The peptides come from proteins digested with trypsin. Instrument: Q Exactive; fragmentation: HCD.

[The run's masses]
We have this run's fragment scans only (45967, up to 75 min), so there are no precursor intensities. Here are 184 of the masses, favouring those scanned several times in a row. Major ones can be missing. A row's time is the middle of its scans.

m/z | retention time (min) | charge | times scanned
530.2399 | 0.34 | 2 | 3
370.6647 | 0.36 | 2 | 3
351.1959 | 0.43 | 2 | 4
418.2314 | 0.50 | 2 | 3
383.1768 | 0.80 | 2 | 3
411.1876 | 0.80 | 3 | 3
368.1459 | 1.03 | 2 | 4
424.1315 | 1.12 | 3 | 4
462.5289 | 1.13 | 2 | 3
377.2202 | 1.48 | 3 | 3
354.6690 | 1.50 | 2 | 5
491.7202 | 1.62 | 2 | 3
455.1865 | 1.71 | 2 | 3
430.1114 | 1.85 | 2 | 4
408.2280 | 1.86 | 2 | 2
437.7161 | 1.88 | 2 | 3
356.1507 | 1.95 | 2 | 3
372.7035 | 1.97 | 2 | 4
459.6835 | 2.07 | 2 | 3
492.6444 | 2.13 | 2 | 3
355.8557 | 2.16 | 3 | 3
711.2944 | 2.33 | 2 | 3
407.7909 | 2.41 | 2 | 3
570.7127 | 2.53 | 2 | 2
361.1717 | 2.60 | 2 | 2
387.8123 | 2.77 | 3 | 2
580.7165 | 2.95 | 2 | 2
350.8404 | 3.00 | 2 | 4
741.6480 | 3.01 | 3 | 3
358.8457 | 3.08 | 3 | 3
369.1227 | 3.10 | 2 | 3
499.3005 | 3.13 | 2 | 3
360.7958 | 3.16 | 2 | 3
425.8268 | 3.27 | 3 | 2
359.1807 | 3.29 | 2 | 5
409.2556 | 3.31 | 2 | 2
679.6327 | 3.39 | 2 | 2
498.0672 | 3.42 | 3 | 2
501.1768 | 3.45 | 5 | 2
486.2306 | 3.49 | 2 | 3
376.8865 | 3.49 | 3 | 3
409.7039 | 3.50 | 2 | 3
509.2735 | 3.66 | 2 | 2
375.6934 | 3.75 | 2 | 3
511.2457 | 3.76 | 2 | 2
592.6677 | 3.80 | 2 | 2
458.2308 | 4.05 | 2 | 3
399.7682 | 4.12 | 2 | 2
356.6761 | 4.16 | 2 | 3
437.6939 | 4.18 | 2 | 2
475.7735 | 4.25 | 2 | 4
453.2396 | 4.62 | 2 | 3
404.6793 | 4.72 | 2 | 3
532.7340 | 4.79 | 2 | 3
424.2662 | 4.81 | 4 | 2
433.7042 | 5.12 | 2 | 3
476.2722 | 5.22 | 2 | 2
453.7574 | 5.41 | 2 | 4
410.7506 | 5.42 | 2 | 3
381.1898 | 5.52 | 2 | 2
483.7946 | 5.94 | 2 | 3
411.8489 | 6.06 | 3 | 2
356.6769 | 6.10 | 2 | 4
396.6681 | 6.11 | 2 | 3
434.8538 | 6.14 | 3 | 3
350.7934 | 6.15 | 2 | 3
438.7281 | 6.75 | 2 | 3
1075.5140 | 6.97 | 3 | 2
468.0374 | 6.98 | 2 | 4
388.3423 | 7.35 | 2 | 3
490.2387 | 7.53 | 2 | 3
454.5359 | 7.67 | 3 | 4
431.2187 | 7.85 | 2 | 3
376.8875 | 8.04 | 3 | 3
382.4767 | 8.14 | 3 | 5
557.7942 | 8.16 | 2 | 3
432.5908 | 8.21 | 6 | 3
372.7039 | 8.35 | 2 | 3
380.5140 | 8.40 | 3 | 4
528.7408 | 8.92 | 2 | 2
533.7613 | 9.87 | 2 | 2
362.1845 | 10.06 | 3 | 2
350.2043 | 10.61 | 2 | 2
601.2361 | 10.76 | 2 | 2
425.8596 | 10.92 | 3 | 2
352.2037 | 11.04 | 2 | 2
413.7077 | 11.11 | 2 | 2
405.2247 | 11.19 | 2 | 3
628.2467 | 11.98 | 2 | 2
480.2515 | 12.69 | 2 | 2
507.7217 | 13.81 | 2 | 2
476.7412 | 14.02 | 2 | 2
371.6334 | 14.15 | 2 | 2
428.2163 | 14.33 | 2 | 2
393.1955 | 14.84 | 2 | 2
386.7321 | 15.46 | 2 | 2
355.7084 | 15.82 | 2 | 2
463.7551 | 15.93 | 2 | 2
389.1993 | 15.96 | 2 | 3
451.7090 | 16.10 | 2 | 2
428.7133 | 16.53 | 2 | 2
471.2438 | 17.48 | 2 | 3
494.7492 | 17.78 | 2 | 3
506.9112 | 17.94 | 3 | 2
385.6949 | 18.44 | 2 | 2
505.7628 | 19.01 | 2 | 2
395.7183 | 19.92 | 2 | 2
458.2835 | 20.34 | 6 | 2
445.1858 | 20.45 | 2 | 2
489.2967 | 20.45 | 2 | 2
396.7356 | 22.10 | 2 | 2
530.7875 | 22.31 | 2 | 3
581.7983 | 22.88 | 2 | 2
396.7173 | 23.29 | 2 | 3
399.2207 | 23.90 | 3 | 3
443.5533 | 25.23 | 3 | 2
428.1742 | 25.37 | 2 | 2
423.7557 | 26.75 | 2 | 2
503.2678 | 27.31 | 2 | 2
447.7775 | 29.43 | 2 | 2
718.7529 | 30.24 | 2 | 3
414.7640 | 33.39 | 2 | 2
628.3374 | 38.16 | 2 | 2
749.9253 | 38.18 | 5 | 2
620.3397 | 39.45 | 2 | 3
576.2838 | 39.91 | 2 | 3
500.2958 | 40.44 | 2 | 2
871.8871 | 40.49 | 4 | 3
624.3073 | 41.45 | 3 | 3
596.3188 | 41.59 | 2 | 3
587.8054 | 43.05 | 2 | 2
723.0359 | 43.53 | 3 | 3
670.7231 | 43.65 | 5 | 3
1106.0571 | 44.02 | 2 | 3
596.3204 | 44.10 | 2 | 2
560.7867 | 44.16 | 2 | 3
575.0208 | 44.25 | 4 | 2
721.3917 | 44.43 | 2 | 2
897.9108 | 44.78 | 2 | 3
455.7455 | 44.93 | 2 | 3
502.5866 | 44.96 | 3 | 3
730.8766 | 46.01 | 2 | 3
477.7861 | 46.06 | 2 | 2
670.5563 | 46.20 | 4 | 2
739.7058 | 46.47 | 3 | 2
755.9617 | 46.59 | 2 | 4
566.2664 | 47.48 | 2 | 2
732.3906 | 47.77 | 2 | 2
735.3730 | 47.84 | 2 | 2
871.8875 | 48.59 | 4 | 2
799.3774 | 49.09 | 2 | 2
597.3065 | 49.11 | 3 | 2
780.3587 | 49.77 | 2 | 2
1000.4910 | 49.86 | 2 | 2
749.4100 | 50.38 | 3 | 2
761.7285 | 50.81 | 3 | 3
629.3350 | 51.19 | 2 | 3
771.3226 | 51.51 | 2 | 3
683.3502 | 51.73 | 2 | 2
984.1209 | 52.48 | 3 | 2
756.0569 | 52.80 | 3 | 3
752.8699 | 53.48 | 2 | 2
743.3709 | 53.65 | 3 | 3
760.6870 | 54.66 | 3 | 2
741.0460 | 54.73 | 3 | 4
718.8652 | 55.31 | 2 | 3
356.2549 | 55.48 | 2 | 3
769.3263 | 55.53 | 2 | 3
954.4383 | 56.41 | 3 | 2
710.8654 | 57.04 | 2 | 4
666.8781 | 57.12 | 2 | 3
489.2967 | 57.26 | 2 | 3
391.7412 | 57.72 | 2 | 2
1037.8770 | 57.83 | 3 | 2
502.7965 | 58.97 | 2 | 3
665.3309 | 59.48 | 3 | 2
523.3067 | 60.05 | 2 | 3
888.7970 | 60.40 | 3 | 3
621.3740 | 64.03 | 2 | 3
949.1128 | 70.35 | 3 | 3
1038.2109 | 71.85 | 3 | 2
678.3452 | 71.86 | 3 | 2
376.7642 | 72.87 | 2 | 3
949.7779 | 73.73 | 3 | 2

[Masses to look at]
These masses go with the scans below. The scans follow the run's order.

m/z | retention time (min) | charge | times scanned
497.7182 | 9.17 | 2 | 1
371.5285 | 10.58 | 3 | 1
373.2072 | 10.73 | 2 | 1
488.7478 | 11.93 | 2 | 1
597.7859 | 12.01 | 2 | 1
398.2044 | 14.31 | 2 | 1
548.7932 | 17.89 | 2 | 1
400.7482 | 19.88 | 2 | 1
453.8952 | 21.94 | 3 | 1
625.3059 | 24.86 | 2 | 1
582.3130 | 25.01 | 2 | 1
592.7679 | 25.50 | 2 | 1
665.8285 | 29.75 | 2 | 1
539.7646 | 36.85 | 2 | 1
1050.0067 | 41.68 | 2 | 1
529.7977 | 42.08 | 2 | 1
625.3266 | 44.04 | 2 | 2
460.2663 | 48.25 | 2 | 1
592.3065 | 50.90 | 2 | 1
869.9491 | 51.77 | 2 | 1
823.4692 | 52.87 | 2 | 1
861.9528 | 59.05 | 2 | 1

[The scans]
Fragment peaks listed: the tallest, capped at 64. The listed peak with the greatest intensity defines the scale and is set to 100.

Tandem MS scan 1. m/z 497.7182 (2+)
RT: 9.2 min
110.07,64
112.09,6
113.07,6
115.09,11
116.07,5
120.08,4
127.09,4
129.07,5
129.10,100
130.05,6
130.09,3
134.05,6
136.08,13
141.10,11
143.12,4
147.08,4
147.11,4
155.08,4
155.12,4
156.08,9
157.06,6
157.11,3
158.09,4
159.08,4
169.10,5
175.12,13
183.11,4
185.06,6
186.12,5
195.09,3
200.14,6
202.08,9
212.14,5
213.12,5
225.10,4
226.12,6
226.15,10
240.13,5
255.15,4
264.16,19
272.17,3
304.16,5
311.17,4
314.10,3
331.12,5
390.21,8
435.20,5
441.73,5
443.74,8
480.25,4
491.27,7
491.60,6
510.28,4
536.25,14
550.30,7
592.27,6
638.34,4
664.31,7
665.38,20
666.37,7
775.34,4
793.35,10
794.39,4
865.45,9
Assignments: y1+ +R at 175.12; y2+ +E at 304.16; y3+ +M at 435.20; y4+ +T at 536.25; y5+ +Q at 664.31; y6+ +E at 793.35; b2+ +SN at 202.08; b3+ +E at 331.12; y1-H2O+ at 157.11; y1-NH3+ at 158.09; y6-H2O+ at 775.34; b2-NH3+ at 185.06; b3-NH3+ at 314.10; immonium R-NH3 at 112.09
Peptide: SNEQTMER
Estimated probability: 99%
Competing matches: -

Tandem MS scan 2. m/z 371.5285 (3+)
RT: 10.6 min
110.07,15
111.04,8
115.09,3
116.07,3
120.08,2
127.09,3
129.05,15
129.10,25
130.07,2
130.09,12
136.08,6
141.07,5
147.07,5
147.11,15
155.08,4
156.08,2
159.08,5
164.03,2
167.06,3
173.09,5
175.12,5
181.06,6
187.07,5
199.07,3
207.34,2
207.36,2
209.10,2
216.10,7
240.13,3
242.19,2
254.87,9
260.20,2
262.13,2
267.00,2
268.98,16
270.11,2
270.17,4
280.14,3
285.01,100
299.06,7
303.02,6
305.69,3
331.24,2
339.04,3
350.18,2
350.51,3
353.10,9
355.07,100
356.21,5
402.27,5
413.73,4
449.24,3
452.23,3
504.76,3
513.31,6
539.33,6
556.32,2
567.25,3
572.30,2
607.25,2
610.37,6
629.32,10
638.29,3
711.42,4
Assignments: y1+ +K at 147.11; y2+ +L at 260.20; y3+ +A at 331.24; y5+ +HA at 539.33; y5++ at 270.17; y6+ +A at 610.37; y6++ at 305.69; y7+ +T at 711.42; y7++ at 356.21; y8++ +D at 413.73; y9++ +A at 449.24; b2+ +SQ at 216.10; y1-H2O+ at 129.10; y1-NH3+ at 130.09; y2-H2O+ at 242.19; y10-NH3++ at 504.76; b2-NH3+ at 199.07; b3-NH3+ at 270.11; immonium H at 110.07
Peptide: SQADTAHAALK
Estimated probability: 99%
Competing matches: -

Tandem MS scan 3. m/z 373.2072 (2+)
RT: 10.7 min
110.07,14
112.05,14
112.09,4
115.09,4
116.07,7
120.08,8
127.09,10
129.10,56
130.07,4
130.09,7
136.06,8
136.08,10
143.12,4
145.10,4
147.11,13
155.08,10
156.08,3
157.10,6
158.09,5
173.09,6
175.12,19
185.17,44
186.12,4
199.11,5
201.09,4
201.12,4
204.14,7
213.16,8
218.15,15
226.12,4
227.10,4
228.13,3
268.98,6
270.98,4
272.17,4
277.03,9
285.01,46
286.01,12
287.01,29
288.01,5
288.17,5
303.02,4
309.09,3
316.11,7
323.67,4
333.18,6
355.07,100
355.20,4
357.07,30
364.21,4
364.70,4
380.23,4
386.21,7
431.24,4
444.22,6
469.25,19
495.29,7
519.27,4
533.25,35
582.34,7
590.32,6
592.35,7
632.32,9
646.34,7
Assignments: y1+ +K at 147.11; y2+ +A at 218.15; y3+ +D at 333.18; y5+ +AE at 533.25; y6+ +V at 632.32; b2+ +LV at 213.16; y1-H2O+ at 129.10; y1-NH3+ at 130.09; y2-NH3+ at 201.12; a2+ at 185.17; int. AED at 316.11
Peptide: LVAEDAK
Estimated probability: 85%
Competing matches: -

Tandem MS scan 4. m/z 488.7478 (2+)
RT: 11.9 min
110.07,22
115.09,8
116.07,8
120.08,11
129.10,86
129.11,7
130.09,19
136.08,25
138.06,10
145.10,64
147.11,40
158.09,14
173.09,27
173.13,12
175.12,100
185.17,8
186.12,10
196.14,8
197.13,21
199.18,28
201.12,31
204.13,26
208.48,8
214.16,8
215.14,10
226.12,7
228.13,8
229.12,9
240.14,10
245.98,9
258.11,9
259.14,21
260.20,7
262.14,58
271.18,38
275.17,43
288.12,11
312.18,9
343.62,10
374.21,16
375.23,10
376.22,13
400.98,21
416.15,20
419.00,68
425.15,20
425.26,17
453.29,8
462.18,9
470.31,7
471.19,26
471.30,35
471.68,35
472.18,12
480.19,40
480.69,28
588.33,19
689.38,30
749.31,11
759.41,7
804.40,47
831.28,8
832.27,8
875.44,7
Assignments: y1+ +R at 175.12; y2+ +H at 312.18; y3+ +L at 425.26; y4+ +Y at 588.33; y5+ +T at 689.38; y6+ +D at 804.40; y7+ +A at 875.44; b2+ +TA at 173.09; b3+ +D at 288.12; y1-NH3+ at 158.09; a2+ at 145.10; immonium H at 110.07; immonium R at 129.11; immonium Y at 136.08
Peptide: TADTYLHR
Estimated probability: 99%
Competing matches: -

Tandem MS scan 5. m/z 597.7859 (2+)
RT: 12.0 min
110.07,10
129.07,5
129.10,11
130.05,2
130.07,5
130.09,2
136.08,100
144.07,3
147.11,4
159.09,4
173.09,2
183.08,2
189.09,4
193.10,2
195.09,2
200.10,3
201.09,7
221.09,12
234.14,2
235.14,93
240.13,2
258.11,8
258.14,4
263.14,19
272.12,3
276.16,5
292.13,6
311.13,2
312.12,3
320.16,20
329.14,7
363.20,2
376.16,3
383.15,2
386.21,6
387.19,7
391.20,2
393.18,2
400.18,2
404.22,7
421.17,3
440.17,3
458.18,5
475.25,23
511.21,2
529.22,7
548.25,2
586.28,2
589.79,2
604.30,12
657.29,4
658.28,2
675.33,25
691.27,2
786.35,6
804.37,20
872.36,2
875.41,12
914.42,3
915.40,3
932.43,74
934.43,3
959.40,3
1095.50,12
Assignments: y1+ +K at 147.11; y2+ +E at 276.16; y3+ +Q at 404.22; y4+ +A at 475.25; y5+ +E at 604.30; y6+ +A at 675.33; y7+ +E at 804.37; y8+ +A at 875.41; y9+ +G at 932.43; y10+ +Y at 1095.50; y10++ at 548.25; b2+ +VY at 263.14; b3+ +G at 320.16; b4+ +A at 391.20; y1-H2O+ at 129.10; y1-NH3+ at 130.09; y2-H2O+ at 258.14; y3-H2O+ at 386.21; y3-NH3+ at 387.19; y5-H2O+ at 586.28; y9-H2O+ at 914.42; y9-NH3+ at 915.40; a2+ at 235.14; a4+ at 363.20; int. GA at 129.07; int. AE-CO at 173.09; int. AE-H2O at 183.08; int. YG-CO at 193.10; int. AQ at 200.10; int. AE at 201.09; int. YG at 221.09; int. QE at 258.11; int. AEA at 272.12; int. YGA at 292.13; int. EAQ-H2O at 311.13; int. EAQ at 329.14; int. AEAQ at 400.18; int. YGAE at 421.17; immonium Y at 136.08
Peptide: VYGAEAEAQEK
Estimated probability: 99%
Competing matches: -

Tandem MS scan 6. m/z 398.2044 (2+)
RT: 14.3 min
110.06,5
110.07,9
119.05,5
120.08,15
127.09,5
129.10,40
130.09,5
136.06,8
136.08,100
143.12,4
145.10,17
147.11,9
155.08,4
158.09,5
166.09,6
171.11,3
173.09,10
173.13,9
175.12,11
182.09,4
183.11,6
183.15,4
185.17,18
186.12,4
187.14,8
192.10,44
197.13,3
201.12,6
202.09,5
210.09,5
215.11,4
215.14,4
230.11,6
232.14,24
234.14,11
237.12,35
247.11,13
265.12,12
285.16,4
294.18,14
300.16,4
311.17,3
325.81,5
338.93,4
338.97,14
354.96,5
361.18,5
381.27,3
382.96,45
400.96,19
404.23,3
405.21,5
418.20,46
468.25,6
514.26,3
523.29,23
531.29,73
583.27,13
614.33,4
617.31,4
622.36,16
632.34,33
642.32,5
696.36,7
Assignments: y1+ +R at 175.12; y2+ +G at 232.14; y3+ +E at 361.18; y4+ +G at 418.20; y5+ +L at 531.29; y6+ +T at 632.34; b2+ +YT at 265.12; y1-NH3+ at 158.09; y2-NH3+ at 215.11; y5-NH3+ at 514.26; y6-H2O+ at 614.33; b2-H2O+ at 247.11; a2+ at 237.12; int. LG-CO at 143.12; int. LG at 171.11; int. TL-CO at 187.14; int. TL-H2O at 197.13; int. TL at 215.14; int. LGE at 300.16; immonium Y at 136.08
Peptide: YTLGEGR
Estimated probability: 99%
Competing matches: -

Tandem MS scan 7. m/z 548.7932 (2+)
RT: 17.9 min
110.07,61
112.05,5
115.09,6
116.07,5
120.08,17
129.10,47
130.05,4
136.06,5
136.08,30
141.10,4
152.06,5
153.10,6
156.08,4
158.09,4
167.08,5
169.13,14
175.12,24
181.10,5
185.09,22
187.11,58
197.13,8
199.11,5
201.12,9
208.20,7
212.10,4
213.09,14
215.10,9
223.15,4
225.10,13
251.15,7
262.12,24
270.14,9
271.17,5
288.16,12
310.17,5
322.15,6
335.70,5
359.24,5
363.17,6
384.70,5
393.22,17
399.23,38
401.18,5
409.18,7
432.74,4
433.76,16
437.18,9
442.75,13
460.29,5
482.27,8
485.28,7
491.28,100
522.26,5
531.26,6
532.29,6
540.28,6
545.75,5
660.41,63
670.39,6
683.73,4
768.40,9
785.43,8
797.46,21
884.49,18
Assignments: y1+ +R at 175.12; y3+ +LA at 359.24; y4+ +T at 460.29; y6+ +LS at 660.41; y7+ +H at 797.46; y7++ at 399.23; y8+ +S at 884.49; y8++ at 442.75; y9++ +P at 491.28; b2+ +DP at 213.09; b4+ +SH at 437.18; y1-NH3+ at 158.09; y9-H2O++ at 482.27; a2+ at 185.09; a4+ at 409.18; parent-NH3++ at 540.28; int. LS at 201.12; int. HL-CO at 223.15; int. SH at 225.10; int. HL at 251.15; int. PSH at 322.15; int. PSHLS at 522.26; immonium H at 110.07
Peptide: DPSHLSTLAR
Estimated probability: 95%
Competing matches: -

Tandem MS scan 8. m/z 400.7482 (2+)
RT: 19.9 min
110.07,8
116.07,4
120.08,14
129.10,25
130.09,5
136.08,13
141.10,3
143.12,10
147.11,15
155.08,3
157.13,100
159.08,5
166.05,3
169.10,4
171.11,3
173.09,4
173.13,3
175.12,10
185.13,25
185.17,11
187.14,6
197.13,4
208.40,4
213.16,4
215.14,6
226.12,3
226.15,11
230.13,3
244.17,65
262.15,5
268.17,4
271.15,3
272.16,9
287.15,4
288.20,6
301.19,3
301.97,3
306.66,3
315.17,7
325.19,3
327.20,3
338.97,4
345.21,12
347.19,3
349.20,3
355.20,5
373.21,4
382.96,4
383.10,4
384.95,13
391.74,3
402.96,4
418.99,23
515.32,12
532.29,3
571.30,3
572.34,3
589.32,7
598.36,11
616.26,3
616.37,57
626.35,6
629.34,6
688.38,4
Assignments: y1+ +K at 147.11; y2+ +P at 244.17; y3+ +T at 345.21; y5+ +GL at 515.32; y6+ +T at 616.37; b2+ +AI at 185.13; y1-H2O+ at 129.10; y1-NH3+ at 130.09; y2-H2O+ at 226.15; y3-H2O+ at 327.20; y6-H2O+ at 598.36; b3-H2O+ at 268.17; b4-H2O+ at 325.19; a2+ at 157.13; parent-H2O++ at 391.74; int. GL-CO at 143.12; int. TG at 159.08; int. GL at 171.11; int. IT-CO at 187.14; int. IT-H2O at 197.13; int. IT at 215.14; int. ITG at 272.16; int. TGLT at 373.21
Peptide: AITGLTPK
Estimated probability: 85%
Competing matches: -

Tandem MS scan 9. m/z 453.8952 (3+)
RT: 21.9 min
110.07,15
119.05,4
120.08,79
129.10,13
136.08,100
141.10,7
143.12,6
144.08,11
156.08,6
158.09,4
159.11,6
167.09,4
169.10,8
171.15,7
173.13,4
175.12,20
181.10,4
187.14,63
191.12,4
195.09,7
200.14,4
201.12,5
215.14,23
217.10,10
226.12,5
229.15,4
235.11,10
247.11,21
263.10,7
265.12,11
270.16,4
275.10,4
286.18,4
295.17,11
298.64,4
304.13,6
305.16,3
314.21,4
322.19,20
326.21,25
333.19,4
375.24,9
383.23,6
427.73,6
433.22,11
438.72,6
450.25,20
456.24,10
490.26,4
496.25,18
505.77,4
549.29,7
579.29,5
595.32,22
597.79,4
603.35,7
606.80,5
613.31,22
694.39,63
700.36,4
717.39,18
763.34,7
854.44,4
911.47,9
Assignments: y1+ +R at 175.12; y3+ +TV at 375.24; y4+ +D at 490.26; y5+ +L at 603.35; y6+ +N at 717.39; y7+ +H at 854.44; y7++ at 427.73; y8+ +G at 911.47; y8++ at 456.24; y9++ +V at 505.77; y10++ +S at 549.29; y11++ +D at 606.80; b2+ +FD at 263.10; y1-NH3+ at 158.09; y6-NH3+ at 700.36; y11-H2O++ at 597.79; a2+ at 235.11; immonium H at 110.07; immonium F at 120.08
Peptide: FDSVGHNLDTVR
Estimated probability: 99%
Competing matches: -

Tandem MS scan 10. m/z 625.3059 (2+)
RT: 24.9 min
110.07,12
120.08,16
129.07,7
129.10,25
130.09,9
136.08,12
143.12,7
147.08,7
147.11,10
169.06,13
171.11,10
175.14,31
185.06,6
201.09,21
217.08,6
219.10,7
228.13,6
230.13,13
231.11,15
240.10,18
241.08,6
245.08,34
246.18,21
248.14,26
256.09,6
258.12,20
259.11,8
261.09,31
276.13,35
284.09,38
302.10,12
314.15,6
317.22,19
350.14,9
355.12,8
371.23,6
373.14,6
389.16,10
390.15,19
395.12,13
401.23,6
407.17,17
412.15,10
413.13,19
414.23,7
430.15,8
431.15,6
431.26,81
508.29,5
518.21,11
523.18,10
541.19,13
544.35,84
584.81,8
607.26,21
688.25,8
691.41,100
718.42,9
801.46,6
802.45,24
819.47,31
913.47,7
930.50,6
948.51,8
Assignments: y1+ +K at 147.11; y4+ +IGN at 431.26; y5+ +I at 544.35; y7+ +KM(+15.99) at 819.47; b2+ +N(+0.98)E at 245.08; b3+ +G at 302.10; y1-H2O+ at 129.10; y1-NH3+ at 130.09; y4-NH3+ at 414.23; y7-NH3+ at 802.45; y8-H2O+ at 930.50; b3-H2O+ at 284.09; b4-H2O+ at 413.13; a2+ at 217.08
Peptide: N(+0.98)EGEKM(+15.99)IIGNK
Estimated probability: 99%
Competing matches: -

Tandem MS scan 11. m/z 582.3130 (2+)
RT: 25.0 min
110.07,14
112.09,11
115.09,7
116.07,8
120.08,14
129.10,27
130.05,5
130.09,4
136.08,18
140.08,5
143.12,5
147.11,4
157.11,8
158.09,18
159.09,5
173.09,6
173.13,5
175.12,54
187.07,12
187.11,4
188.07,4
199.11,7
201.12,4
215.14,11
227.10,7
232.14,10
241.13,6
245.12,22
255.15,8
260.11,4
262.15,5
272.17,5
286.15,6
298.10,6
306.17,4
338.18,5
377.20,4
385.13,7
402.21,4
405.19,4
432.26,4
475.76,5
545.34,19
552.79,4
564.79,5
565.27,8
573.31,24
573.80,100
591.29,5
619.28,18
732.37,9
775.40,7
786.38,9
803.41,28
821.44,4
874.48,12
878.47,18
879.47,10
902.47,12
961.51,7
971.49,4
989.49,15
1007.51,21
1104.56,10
Assignments: y1+ +R at 175.12; y2+ +S at 262.15; y4+ +AV at 432.26; y5+ +L at 545.34; y8+ +GFE at 878.47; y9+ +E at 1007.51; b2+ +RE at 286.15; b5+ +GFE at 619.28; b6+ +L at 732.37; b7+ +A at 803.41; b7++ at 402.21; b8+ +V at 902.47; y1-H2O+ at 157.11; y1-NH3+ at 158.09; y2-NH3+ at 245.12; b7-NH3+ at 786.38; b9-H2O+ at 971.49; a8+ at 874.48; parent-H2O++ at 573.31; parent-NH3++ at 573.80; int. EG at 187.07; int. VS at 187.11; immonium R-NH3 at 112.09; immonium F at 120.08
Peptide: REGFELAVSR
Estimated probability: 99%
Competing matches: -

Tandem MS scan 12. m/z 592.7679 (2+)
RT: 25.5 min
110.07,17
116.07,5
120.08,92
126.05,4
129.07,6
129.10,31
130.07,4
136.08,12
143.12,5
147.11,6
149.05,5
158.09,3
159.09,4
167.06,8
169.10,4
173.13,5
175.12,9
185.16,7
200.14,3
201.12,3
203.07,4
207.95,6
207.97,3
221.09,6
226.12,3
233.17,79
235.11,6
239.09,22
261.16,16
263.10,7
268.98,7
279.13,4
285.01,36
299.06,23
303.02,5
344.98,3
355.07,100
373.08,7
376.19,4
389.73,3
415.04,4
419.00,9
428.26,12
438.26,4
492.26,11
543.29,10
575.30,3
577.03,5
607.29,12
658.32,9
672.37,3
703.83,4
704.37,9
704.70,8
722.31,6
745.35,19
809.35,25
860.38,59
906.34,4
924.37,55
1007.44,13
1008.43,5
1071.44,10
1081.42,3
Assignments: y1+ +R at 175.12; y4+ +AM(+15.99)V at 492.26; y5+ +D at 607.29; y6+ +D at 722.31; y7+ +S at 809.35; y8+ +D at 924.37; y9+ +F at 1071.44; b2+ +LF at 261.16; b3+ +D at 376.19; y1-NH3+ at 158.09; y4-CH4SO+ at 428.26; y5-CH4SO+ at 543.29; y6-CH4SO+ at 658.32; y7-CH4SO+ at 745.35; y8-CH4SO+ at 860.38; y9-CH4SO+ at 1007.44; a2+ at 233.17; immonium F at 120.08
Peptide: LFDSDDAM(+15.99)VR
Estimated probability: 99%
Competing matches: -

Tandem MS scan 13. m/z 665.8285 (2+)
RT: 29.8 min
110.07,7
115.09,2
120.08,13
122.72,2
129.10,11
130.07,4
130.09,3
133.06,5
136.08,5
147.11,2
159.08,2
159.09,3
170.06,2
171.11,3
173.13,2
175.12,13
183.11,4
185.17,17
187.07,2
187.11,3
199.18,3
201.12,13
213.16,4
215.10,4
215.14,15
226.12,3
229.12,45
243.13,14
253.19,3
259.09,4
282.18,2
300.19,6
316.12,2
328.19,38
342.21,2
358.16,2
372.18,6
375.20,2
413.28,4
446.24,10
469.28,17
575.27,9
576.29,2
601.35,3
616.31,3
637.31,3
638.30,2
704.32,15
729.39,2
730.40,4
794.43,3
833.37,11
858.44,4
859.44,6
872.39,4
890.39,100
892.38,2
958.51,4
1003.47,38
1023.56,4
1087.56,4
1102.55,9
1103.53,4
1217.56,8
Assignments: y1+ +R at 175.12; y3+ +AE at 375.20; y4+ +A at 446.24; y5+ +E at 575.27; y6+ +E at 704.32; y7+ +E at 833.37; y8+ +G at 890.39; y9+ +I at 1003.47; y11+ +DV at 1217.56; b2+ +ID at 229.12; b3+ +V at 328.19; a2+ at 201.12; a3+ at 300.19; int. GE-CO at 159.08; int. IG at 171.11; int. VI-CO at 185.17; int. GE at 187.07; int. DV-CO at 187.11; int. VI at 213.16; int. DV at 215.10; int. EE at 259.09; int. GEE at 316.12
Peptide: IDVIGEEEAAER
Estimated probability: 99%
Competing matches: -

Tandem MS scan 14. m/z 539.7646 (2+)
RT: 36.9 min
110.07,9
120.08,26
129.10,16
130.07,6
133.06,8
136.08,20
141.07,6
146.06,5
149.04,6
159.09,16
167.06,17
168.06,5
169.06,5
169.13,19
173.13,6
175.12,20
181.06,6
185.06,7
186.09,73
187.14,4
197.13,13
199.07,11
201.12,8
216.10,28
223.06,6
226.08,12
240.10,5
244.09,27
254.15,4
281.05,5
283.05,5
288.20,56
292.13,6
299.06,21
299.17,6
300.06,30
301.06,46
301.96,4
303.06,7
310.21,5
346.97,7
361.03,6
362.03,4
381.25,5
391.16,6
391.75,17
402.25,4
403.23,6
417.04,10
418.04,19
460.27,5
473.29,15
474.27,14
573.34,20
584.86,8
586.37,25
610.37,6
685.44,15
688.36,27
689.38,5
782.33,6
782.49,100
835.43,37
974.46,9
Assignments: y1+ +R at 175.12; y2+ +L at 288.20; y3+ +D at 403.23; y4+ +A at 474.27; y5+ +V at 573.34; y6+ +D at 688.36; y7+ +F at 835.43; b2+ +NE at 244.09; b3+ +F at 391.16; b2-H2O+ at 226.08; a2+ at 216.10; immonium F at 120.08
Peptide: NEFDVADLR
Estimated probability: 99%
Competing matches: -

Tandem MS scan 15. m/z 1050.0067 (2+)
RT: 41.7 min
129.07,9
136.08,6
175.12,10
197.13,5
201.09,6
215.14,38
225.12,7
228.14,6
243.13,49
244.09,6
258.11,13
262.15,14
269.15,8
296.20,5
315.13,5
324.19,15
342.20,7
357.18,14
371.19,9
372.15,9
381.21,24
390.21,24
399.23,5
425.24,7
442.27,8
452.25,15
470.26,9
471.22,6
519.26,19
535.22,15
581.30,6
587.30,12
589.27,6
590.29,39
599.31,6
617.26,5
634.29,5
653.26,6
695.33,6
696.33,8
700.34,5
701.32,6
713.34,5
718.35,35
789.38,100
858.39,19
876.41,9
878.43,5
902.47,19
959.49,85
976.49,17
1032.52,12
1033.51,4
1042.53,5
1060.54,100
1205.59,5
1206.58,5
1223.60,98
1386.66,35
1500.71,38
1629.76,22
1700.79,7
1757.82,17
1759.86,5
Assignments: y1+ +R at 175.12; y2+ +S at 262.15; y3+ +Q at 390.21; y4+ +E at 519.26; y5+ +A at 590.29; y6+ +Q at 718.35; y7+ +A at 789.38; y8+ +I at 902.47; y9+ +G at 959.49; y10+ +T at 1060.54; y11+ +Y at 1223.60; y12+ +Y at 1386.66; y13+ +N at 1500.71; y14+ +E at 1629.76; y15+ +A at 1700.79; y16+ +G at 1757.82; b2+ +EL at 243.13; b3+ +V at 342.20; b4+ +G at 399.23; b5+ +A at 470.26; b6+ +E at 599.31; b7+ +N at 713.34; b8+ +Y at 876.41; y6-H2O+ at 700.34; y6-NH3+ at 701.32; y10-H2O+ at 1042.53; y11-H2O+ at 1205.59; y11-NH3+ at 1206.58; y18-H2O++ at 976.49; b2-H2O+ at 225.12; b3-H2O+ at 324.19; b4-H2O+ at 381.21; b5-H2O+ at 452.25; b6-H2O+ at 581.30; b7-H2O+ at 695.33; b7-NH3+ at 696.33; b8-H2O+ at 858.39; a2+ at 215.14; a5+ at 442.27; int. GA at 129.07; int. AE at 201.09; int. VGA at 228.14; int. EN at 244.09; int. EQ at 258.11; int. AEN at 315.13; int. VGAE at 357.18; int. GAEN at 372.15; immonium Y at 136.08
Peptide: ELVGAENYYTGIAQAEQSR
Estimated probability: 99%
Competing matches: -

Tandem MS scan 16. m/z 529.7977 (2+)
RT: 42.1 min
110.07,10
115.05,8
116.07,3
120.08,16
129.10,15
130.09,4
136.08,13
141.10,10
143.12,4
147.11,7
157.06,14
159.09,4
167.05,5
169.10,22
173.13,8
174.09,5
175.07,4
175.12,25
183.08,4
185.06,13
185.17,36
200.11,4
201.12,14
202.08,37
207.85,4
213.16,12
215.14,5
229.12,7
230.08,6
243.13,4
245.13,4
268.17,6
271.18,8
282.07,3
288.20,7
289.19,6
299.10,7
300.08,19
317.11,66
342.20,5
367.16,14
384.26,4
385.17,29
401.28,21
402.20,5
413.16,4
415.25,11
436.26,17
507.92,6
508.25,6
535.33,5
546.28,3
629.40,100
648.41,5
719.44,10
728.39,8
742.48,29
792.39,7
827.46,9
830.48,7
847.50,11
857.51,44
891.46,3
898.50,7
Assignments: y1+ +R at 175.12; y2+ +L at 288.20; y3+ +I at 401.28; y5+ +VE at 629.40; y6+ +I at 742.48; y7+ +D at 857.51; b2+ +SN at 202.08; b3+ +D at 317.11; y2-NH3+ at 271.18; y3-NH3+ at 384.26; b2-NH3+ at 185.06; b3-H2O+ at 299.10; b3-NH3+ at 300.08; b4-NH3+ at 413.16; a2+ at 174.09; int. DI-CO at 201.12; int. EI-CO at 215.14; int. DI at 229.12; int. ND at 230.08; int. EI at 243.13; int. IVE at 342.20
Peptide: SNDIVEILR
Estimated probability: 99%
Competing matches: -
Apparently also in the isolation window: LVQALVFAAK [z=2] - y1+ at 147.11; b2+ at 213.16; y3+ at 289.19; y4+ at 436.26; y5+ at 535.33; y6+ at 648.41; y7+ at 719.44

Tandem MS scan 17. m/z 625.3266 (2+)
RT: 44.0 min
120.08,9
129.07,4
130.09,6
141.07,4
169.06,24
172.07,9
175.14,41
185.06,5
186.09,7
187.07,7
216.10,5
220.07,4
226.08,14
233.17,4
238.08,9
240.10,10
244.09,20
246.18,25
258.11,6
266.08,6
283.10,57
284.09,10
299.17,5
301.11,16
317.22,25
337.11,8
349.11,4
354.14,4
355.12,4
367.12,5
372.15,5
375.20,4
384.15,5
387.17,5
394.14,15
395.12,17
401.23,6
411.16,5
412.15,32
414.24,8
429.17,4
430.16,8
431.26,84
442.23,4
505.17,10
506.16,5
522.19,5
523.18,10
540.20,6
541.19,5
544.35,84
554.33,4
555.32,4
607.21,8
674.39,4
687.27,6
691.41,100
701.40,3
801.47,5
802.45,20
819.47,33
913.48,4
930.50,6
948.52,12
Assignments: y4+ at 431.26; y5+ +I at 544.35; y7+ +KM(+15.99) at 819.47; y8+ +E at 948.52; b2+ +NE at 244.09; b3+ +G at 301.11; b4+ +E at 430.16; y1-NH3+ at 130.09; y4-NH3+ at 414.24; y7-NH3+ at 802.45; y8-H2O+ at 930.50; b2-H2O+ at 226.08; b3-H2O+ at 283.10; b3-NH3+ at 284.09; b4-H2O+ at 412.15; b6-H2O+ at 687.27; a2+ at 216.10; int. EG-H2O at 169.06; int. GN at 172.07; int. EG at 187.07
Peptide: NEGEKM(+15.99)IIGNK picked at isotope +1
Estimated probability: 70%
Competing matches: ENGEKM(+15.99)IIGNK picked at isotope +1 (confidence 20%)
These differ by one swap of neighbours.

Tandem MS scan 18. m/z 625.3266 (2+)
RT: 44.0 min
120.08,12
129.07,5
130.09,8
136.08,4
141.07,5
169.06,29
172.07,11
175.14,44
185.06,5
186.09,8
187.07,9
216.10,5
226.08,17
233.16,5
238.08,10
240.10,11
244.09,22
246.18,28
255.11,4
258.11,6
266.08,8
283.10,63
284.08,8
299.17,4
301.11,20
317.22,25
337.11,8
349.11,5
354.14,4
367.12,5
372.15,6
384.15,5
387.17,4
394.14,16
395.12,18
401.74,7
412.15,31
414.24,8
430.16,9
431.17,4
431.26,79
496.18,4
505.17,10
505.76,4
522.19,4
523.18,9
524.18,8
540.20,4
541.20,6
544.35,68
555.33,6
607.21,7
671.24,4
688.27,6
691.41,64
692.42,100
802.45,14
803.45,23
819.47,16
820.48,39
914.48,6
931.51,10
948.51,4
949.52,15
Assignments: y4+ at 431.26; y5+ +I at 544.35; y7+ +KM(+15.99) at 819.47; y8+ +E at 948.51; b2+ +NE at 244.09; b3+ +G at 301.11; b4+ +E at 430.16; y1-NH3+ at 130.09; y4-NH3+ at 414.24; y7-NH3+ at 802.45; b2-H2O+ at 226.08; b3-H2O+ at 283.10; b3-NH3+ at 284.08; b4-H2O+ at 412.15; a2+ at 216.10; y7-NH3+ iso1 at 803.45; y7+ iso1 at 820.48; y8+ iso1 at 949.52
Peptide: NEGEKM(+15.99)IIGNK picked at isotope +1
Estimated probability: 85%
Competing matches: ENGEKM(+15.99)IIGNK picked at isotope +1 (confidence 5%)
These differ by one swap of neighbours.

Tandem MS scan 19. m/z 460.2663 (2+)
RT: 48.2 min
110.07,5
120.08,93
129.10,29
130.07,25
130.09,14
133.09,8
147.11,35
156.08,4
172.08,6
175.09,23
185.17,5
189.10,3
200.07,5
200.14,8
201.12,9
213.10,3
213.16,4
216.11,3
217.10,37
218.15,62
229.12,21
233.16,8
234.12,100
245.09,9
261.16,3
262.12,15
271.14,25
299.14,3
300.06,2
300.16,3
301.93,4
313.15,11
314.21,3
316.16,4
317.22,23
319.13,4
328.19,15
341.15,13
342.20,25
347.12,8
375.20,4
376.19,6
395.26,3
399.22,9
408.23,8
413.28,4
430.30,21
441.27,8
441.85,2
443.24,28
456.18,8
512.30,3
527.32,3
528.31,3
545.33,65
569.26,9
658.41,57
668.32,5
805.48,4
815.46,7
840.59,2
Assignments: y1+ +K at 147.11; y2+ +A at 218.15; y3+ +V at 317.22; y4+ +L at 430.30; y5+ +D at 545.33; y6+ +L at 658.41; y7+ +F at 805.48; b2+ +NF at 262.12; b3+ +L at 375.20; y1-H2O+ at 129.10; y1-NH3+ at 130.09; y2-H2O+ at 200.14; y2-NH3+ at 201.12; y4-NH3+ at 413.28; y5-H2O+ at 527.32; y5-NH3+ at 528.31; b2-NH3+ at 245.09; a2+ at 234.12; int. LV-CO at 185.17; int. LV at 213.16; int. LD at 229.12; int. FL-CO at 233.16; int. FL at 261.16; int. DLV at 328.19; int. LDL at 342.20; int. FLD at 376.19; int. DLVA at 399.22; int. LDLV at 441.27; immonium F at 120.08
Peptide: NFLDLVAK
Estimated probability: 50%
Competing matches: NFIDLVAK (confidence 50%)
These differ only by I and L, which have the same mass.

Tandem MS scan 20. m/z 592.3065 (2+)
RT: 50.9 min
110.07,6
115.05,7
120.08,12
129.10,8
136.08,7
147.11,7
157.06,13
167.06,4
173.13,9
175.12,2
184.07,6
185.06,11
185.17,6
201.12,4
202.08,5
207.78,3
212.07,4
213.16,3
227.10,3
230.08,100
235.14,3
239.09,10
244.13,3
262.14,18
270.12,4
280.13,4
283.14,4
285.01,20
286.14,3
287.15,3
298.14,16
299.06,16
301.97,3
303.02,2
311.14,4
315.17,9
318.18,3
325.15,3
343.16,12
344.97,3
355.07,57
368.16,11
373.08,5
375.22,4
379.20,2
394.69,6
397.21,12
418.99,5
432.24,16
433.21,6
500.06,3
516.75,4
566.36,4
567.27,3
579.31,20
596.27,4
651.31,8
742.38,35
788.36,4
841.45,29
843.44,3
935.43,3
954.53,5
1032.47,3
Assignments: y1+ +K at 147.11; y2+ +D at 262.14; y3+ +L at 375.22; y4+ +G at 432.24; y5+ +F at 579.31; y6+ +Y at 742.38; y7+ +V at 841.45; y8+ +I at 954.53; b2+ +NN(+0.98) at 230.08; b3+ +I at 343.16; y1-H2O+ at 129.10; y2-H2O+ at 244.13; b2-H2O+ at 212.07; b3-H2O+ at 325.15; a2+ at 202.08; a3+ at 315.17; int. IV-CO at 185.17; int. IV at 213.16; int. YF-CO at 283.14; int. GLD at 286.14; int. YF at 311.14; int. FGL at 318.18; int. YFG at 368.16; int. FGLD at 433.21; immonium F at 120.08; immonium Y at 136.08
Peptide: NN(+0.98)IVYFGLDK
Estimated probability: 70%
Competing matches: N(+0.98)NIVYFGLDK (confidence 30%)
Same sequence; the site is what is uncertain.

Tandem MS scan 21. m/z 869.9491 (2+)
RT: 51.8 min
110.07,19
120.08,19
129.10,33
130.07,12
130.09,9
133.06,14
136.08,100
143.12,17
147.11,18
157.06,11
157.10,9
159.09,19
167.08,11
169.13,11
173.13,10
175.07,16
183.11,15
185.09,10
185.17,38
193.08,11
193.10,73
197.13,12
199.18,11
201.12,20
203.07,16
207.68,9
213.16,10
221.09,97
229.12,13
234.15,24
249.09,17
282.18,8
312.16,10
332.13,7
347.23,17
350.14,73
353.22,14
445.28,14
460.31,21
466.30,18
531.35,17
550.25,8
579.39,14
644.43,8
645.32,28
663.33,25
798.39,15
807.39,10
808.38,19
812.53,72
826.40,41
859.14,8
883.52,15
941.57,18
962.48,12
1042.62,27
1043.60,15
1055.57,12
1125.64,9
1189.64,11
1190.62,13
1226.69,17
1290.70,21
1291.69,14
Assignments: y1+ +K at 147.11; y2+ +S at 234.15; y3+ +L at 347.23; y4+ +L at 460.31; y5+ +A at 531.35; y6+ +L at 644.43; y8+ +PA at 812.53; y9+ +E at 941.57; y10+ +T at 1042.62; y11+ +M(+15.99) at 1189.64; y12+ +T at 1290.70; b2+ +GY at 221.09; b3+ +E at 350.14; b5+ +VT at 550.25; y1-H2O+ at 129.10; y1-NH3+ at 130.09; b3-H2O+ at 332.13; a2+ at 193.10; int. VT-CO at 173.13; int. VT-H2O at 183.11; int. VT at 201.12; int. EV at 229.12; int. TM(+15.99) at 249.09; int. PAL at 282.18; int. PALA at 353.22; int. PALAL at 466.30; int. PALALL at 579.39; immonium Y at 136.08
Peptide: GYEVTM(+15.99)TEPALALLSK
Estimated probability: 99%
Competing matches: -

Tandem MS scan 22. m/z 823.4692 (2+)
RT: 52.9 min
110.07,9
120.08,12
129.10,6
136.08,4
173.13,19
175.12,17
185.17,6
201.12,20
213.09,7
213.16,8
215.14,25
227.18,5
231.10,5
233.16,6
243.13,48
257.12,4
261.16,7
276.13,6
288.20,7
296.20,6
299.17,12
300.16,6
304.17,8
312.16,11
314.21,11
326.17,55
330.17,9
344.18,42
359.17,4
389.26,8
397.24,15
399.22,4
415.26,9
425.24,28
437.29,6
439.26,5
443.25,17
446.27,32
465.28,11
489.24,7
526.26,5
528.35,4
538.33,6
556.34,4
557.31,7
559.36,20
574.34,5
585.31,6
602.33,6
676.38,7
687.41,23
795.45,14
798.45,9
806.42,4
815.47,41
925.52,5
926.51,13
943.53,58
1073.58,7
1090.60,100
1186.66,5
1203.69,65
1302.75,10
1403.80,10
Assignments: y1+ +R at 175.12; y2+ +L at 288.20; y4+ +GT at 446.27; y5+ +L at 559.36; y6+ +Q at 687.41; y7+ +Q at 815.47; y8+ +Q at 943.53; y9+ +F at 1090.60; y10+ +L at 1203.69; y11+ +V at 1302.75; y12+ +T at 1403.80; b2+ +LE at 243.13; b3+ +T at 344.18; b4+ +V at 443.25; y7-NH3+ at 798.45; y8-H2O+ at 925.52; y8-NH3+ at 926.51; y9-NH3+ at 1073.58; y10-NH3+ at 1186.66; b3-H2O+ at 326.17; b4-H2O+ at 425.24; b5-H2O+ at 538.33; a2+ at 215.14; a4+ at 415.26; int. TV-CO at 173.13; int. VL-CO at 185.17; int. TV at 201.12; int. ET-H2O at 213.09; int. VL at 213.16; int. ET at 231.10; int. LF-CO at 233.16; int. QQ at 257.12; int. LF at 261.16; int. FQ at 276.13; int. TVL-H2O at 296.20; int. QLG at 299.17; int. ETV-H2O at 312.16; int. TVL at 314.21; int. ETV at 330.17; immonium F at 120.08
Peptide: LETVLFQQQLGTLR
Estimated probability: 99%
Competing matches: -

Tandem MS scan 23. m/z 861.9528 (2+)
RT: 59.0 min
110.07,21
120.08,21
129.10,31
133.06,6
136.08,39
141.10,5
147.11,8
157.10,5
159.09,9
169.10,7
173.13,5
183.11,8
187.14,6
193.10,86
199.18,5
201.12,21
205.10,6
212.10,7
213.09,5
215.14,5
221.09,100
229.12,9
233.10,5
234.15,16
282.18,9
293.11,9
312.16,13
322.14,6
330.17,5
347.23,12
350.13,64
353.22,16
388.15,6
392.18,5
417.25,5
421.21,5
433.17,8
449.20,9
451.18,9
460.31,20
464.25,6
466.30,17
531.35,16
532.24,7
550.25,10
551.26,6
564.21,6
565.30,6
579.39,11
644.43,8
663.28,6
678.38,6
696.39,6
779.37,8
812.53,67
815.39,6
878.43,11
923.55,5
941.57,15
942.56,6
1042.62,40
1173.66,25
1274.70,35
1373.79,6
Compared with scan 21, this peptide measures about 15.99 Da lighter. Shared peaks include scan 21's y2+, y3+, y4+, y5+, y6+, y8+, y9+ and y10+. Shifted by that mass: scan 21's y11+ to 1173.66, y12+ to 1274.70.
Assignments: y1+ +K at 147.11; y2+ +S at 234.15; y3+ +L at 347.23; y4+ +L at 460.31; y5+ +A at 531.35; y6+ +L at 644.43; y8+ +PA at 812.53; y9+ +E at 941.57; y10+ +T at 1042.62; y11+ +M at 1173.66; y12+ +T at 1274.70; b2+ +GY at 221.09; b3+ +E at 350.13; b4+ +V at 449.20; b5+ +T at 550.25; y1-H2O+ at 129.10; y13-H2O++ at 678.38; b5-H2O+ at 532.24; b6-H2O+ at 663.28; a2+ at 193.10; a3+ at 322.14; a4+ at 421.21; int. PA-CO at 141.10; int. PA at 169.10; int. VT-CO at 173.13; int. VT-H2O at 183.11; int. VT at 201.12; int. TM-CO at 205.10; int. EV at 229.12; int. TM at 233.10; int. PAL at 282.18; int. YE at 293.11; int. EVT-H2O at 312.16; int. EVT at 330.17; int. PALA at 353.22; int. YEV at 392.18; int. PALAL at 466.30; int. PALALL at 579.39; immonium Y at 136.08
Peptide: GYEVTMTEPALALLSK
Estimated probability: 99%
Competing matches: -

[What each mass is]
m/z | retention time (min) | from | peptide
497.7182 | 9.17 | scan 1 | SNEQTMER
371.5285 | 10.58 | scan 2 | SQADTAHAALK
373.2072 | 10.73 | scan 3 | LVAEDAK
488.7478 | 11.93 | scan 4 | TADTYLHR
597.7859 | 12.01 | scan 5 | VYGAEAEAQEK
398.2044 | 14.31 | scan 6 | YTLGEGR
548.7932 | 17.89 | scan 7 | DPSHLSTLAR
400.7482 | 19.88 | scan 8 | AITGLTPK
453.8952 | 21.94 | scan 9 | FDSVGHNLDTVR
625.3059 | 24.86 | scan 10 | N(+0.98)EGEKM(+15.99)IIGNK
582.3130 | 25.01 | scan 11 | REGFELAVSR
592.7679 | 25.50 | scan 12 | LFDSDDAM(+15.99)VR
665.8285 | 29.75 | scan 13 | IDVIGEEEAAER
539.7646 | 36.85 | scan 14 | NEFDVADLR
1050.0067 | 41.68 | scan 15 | ELVGAENYYTGIAQAEQSR
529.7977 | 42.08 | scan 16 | SNDIVEILR
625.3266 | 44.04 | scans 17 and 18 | NEGEKM(+15.99)IIGNK picked at isotope +1
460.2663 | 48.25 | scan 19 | NFLDLVAK (I or L uncertain)
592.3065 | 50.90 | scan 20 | NN(+0.98)IVYFGLDK (site uncertain)
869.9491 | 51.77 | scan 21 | GYEVTM(+15.99)TEPALALLSK
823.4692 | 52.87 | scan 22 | LETVLFQQQLGTLR
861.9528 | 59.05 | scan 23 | GYEVTMTEPALALLSK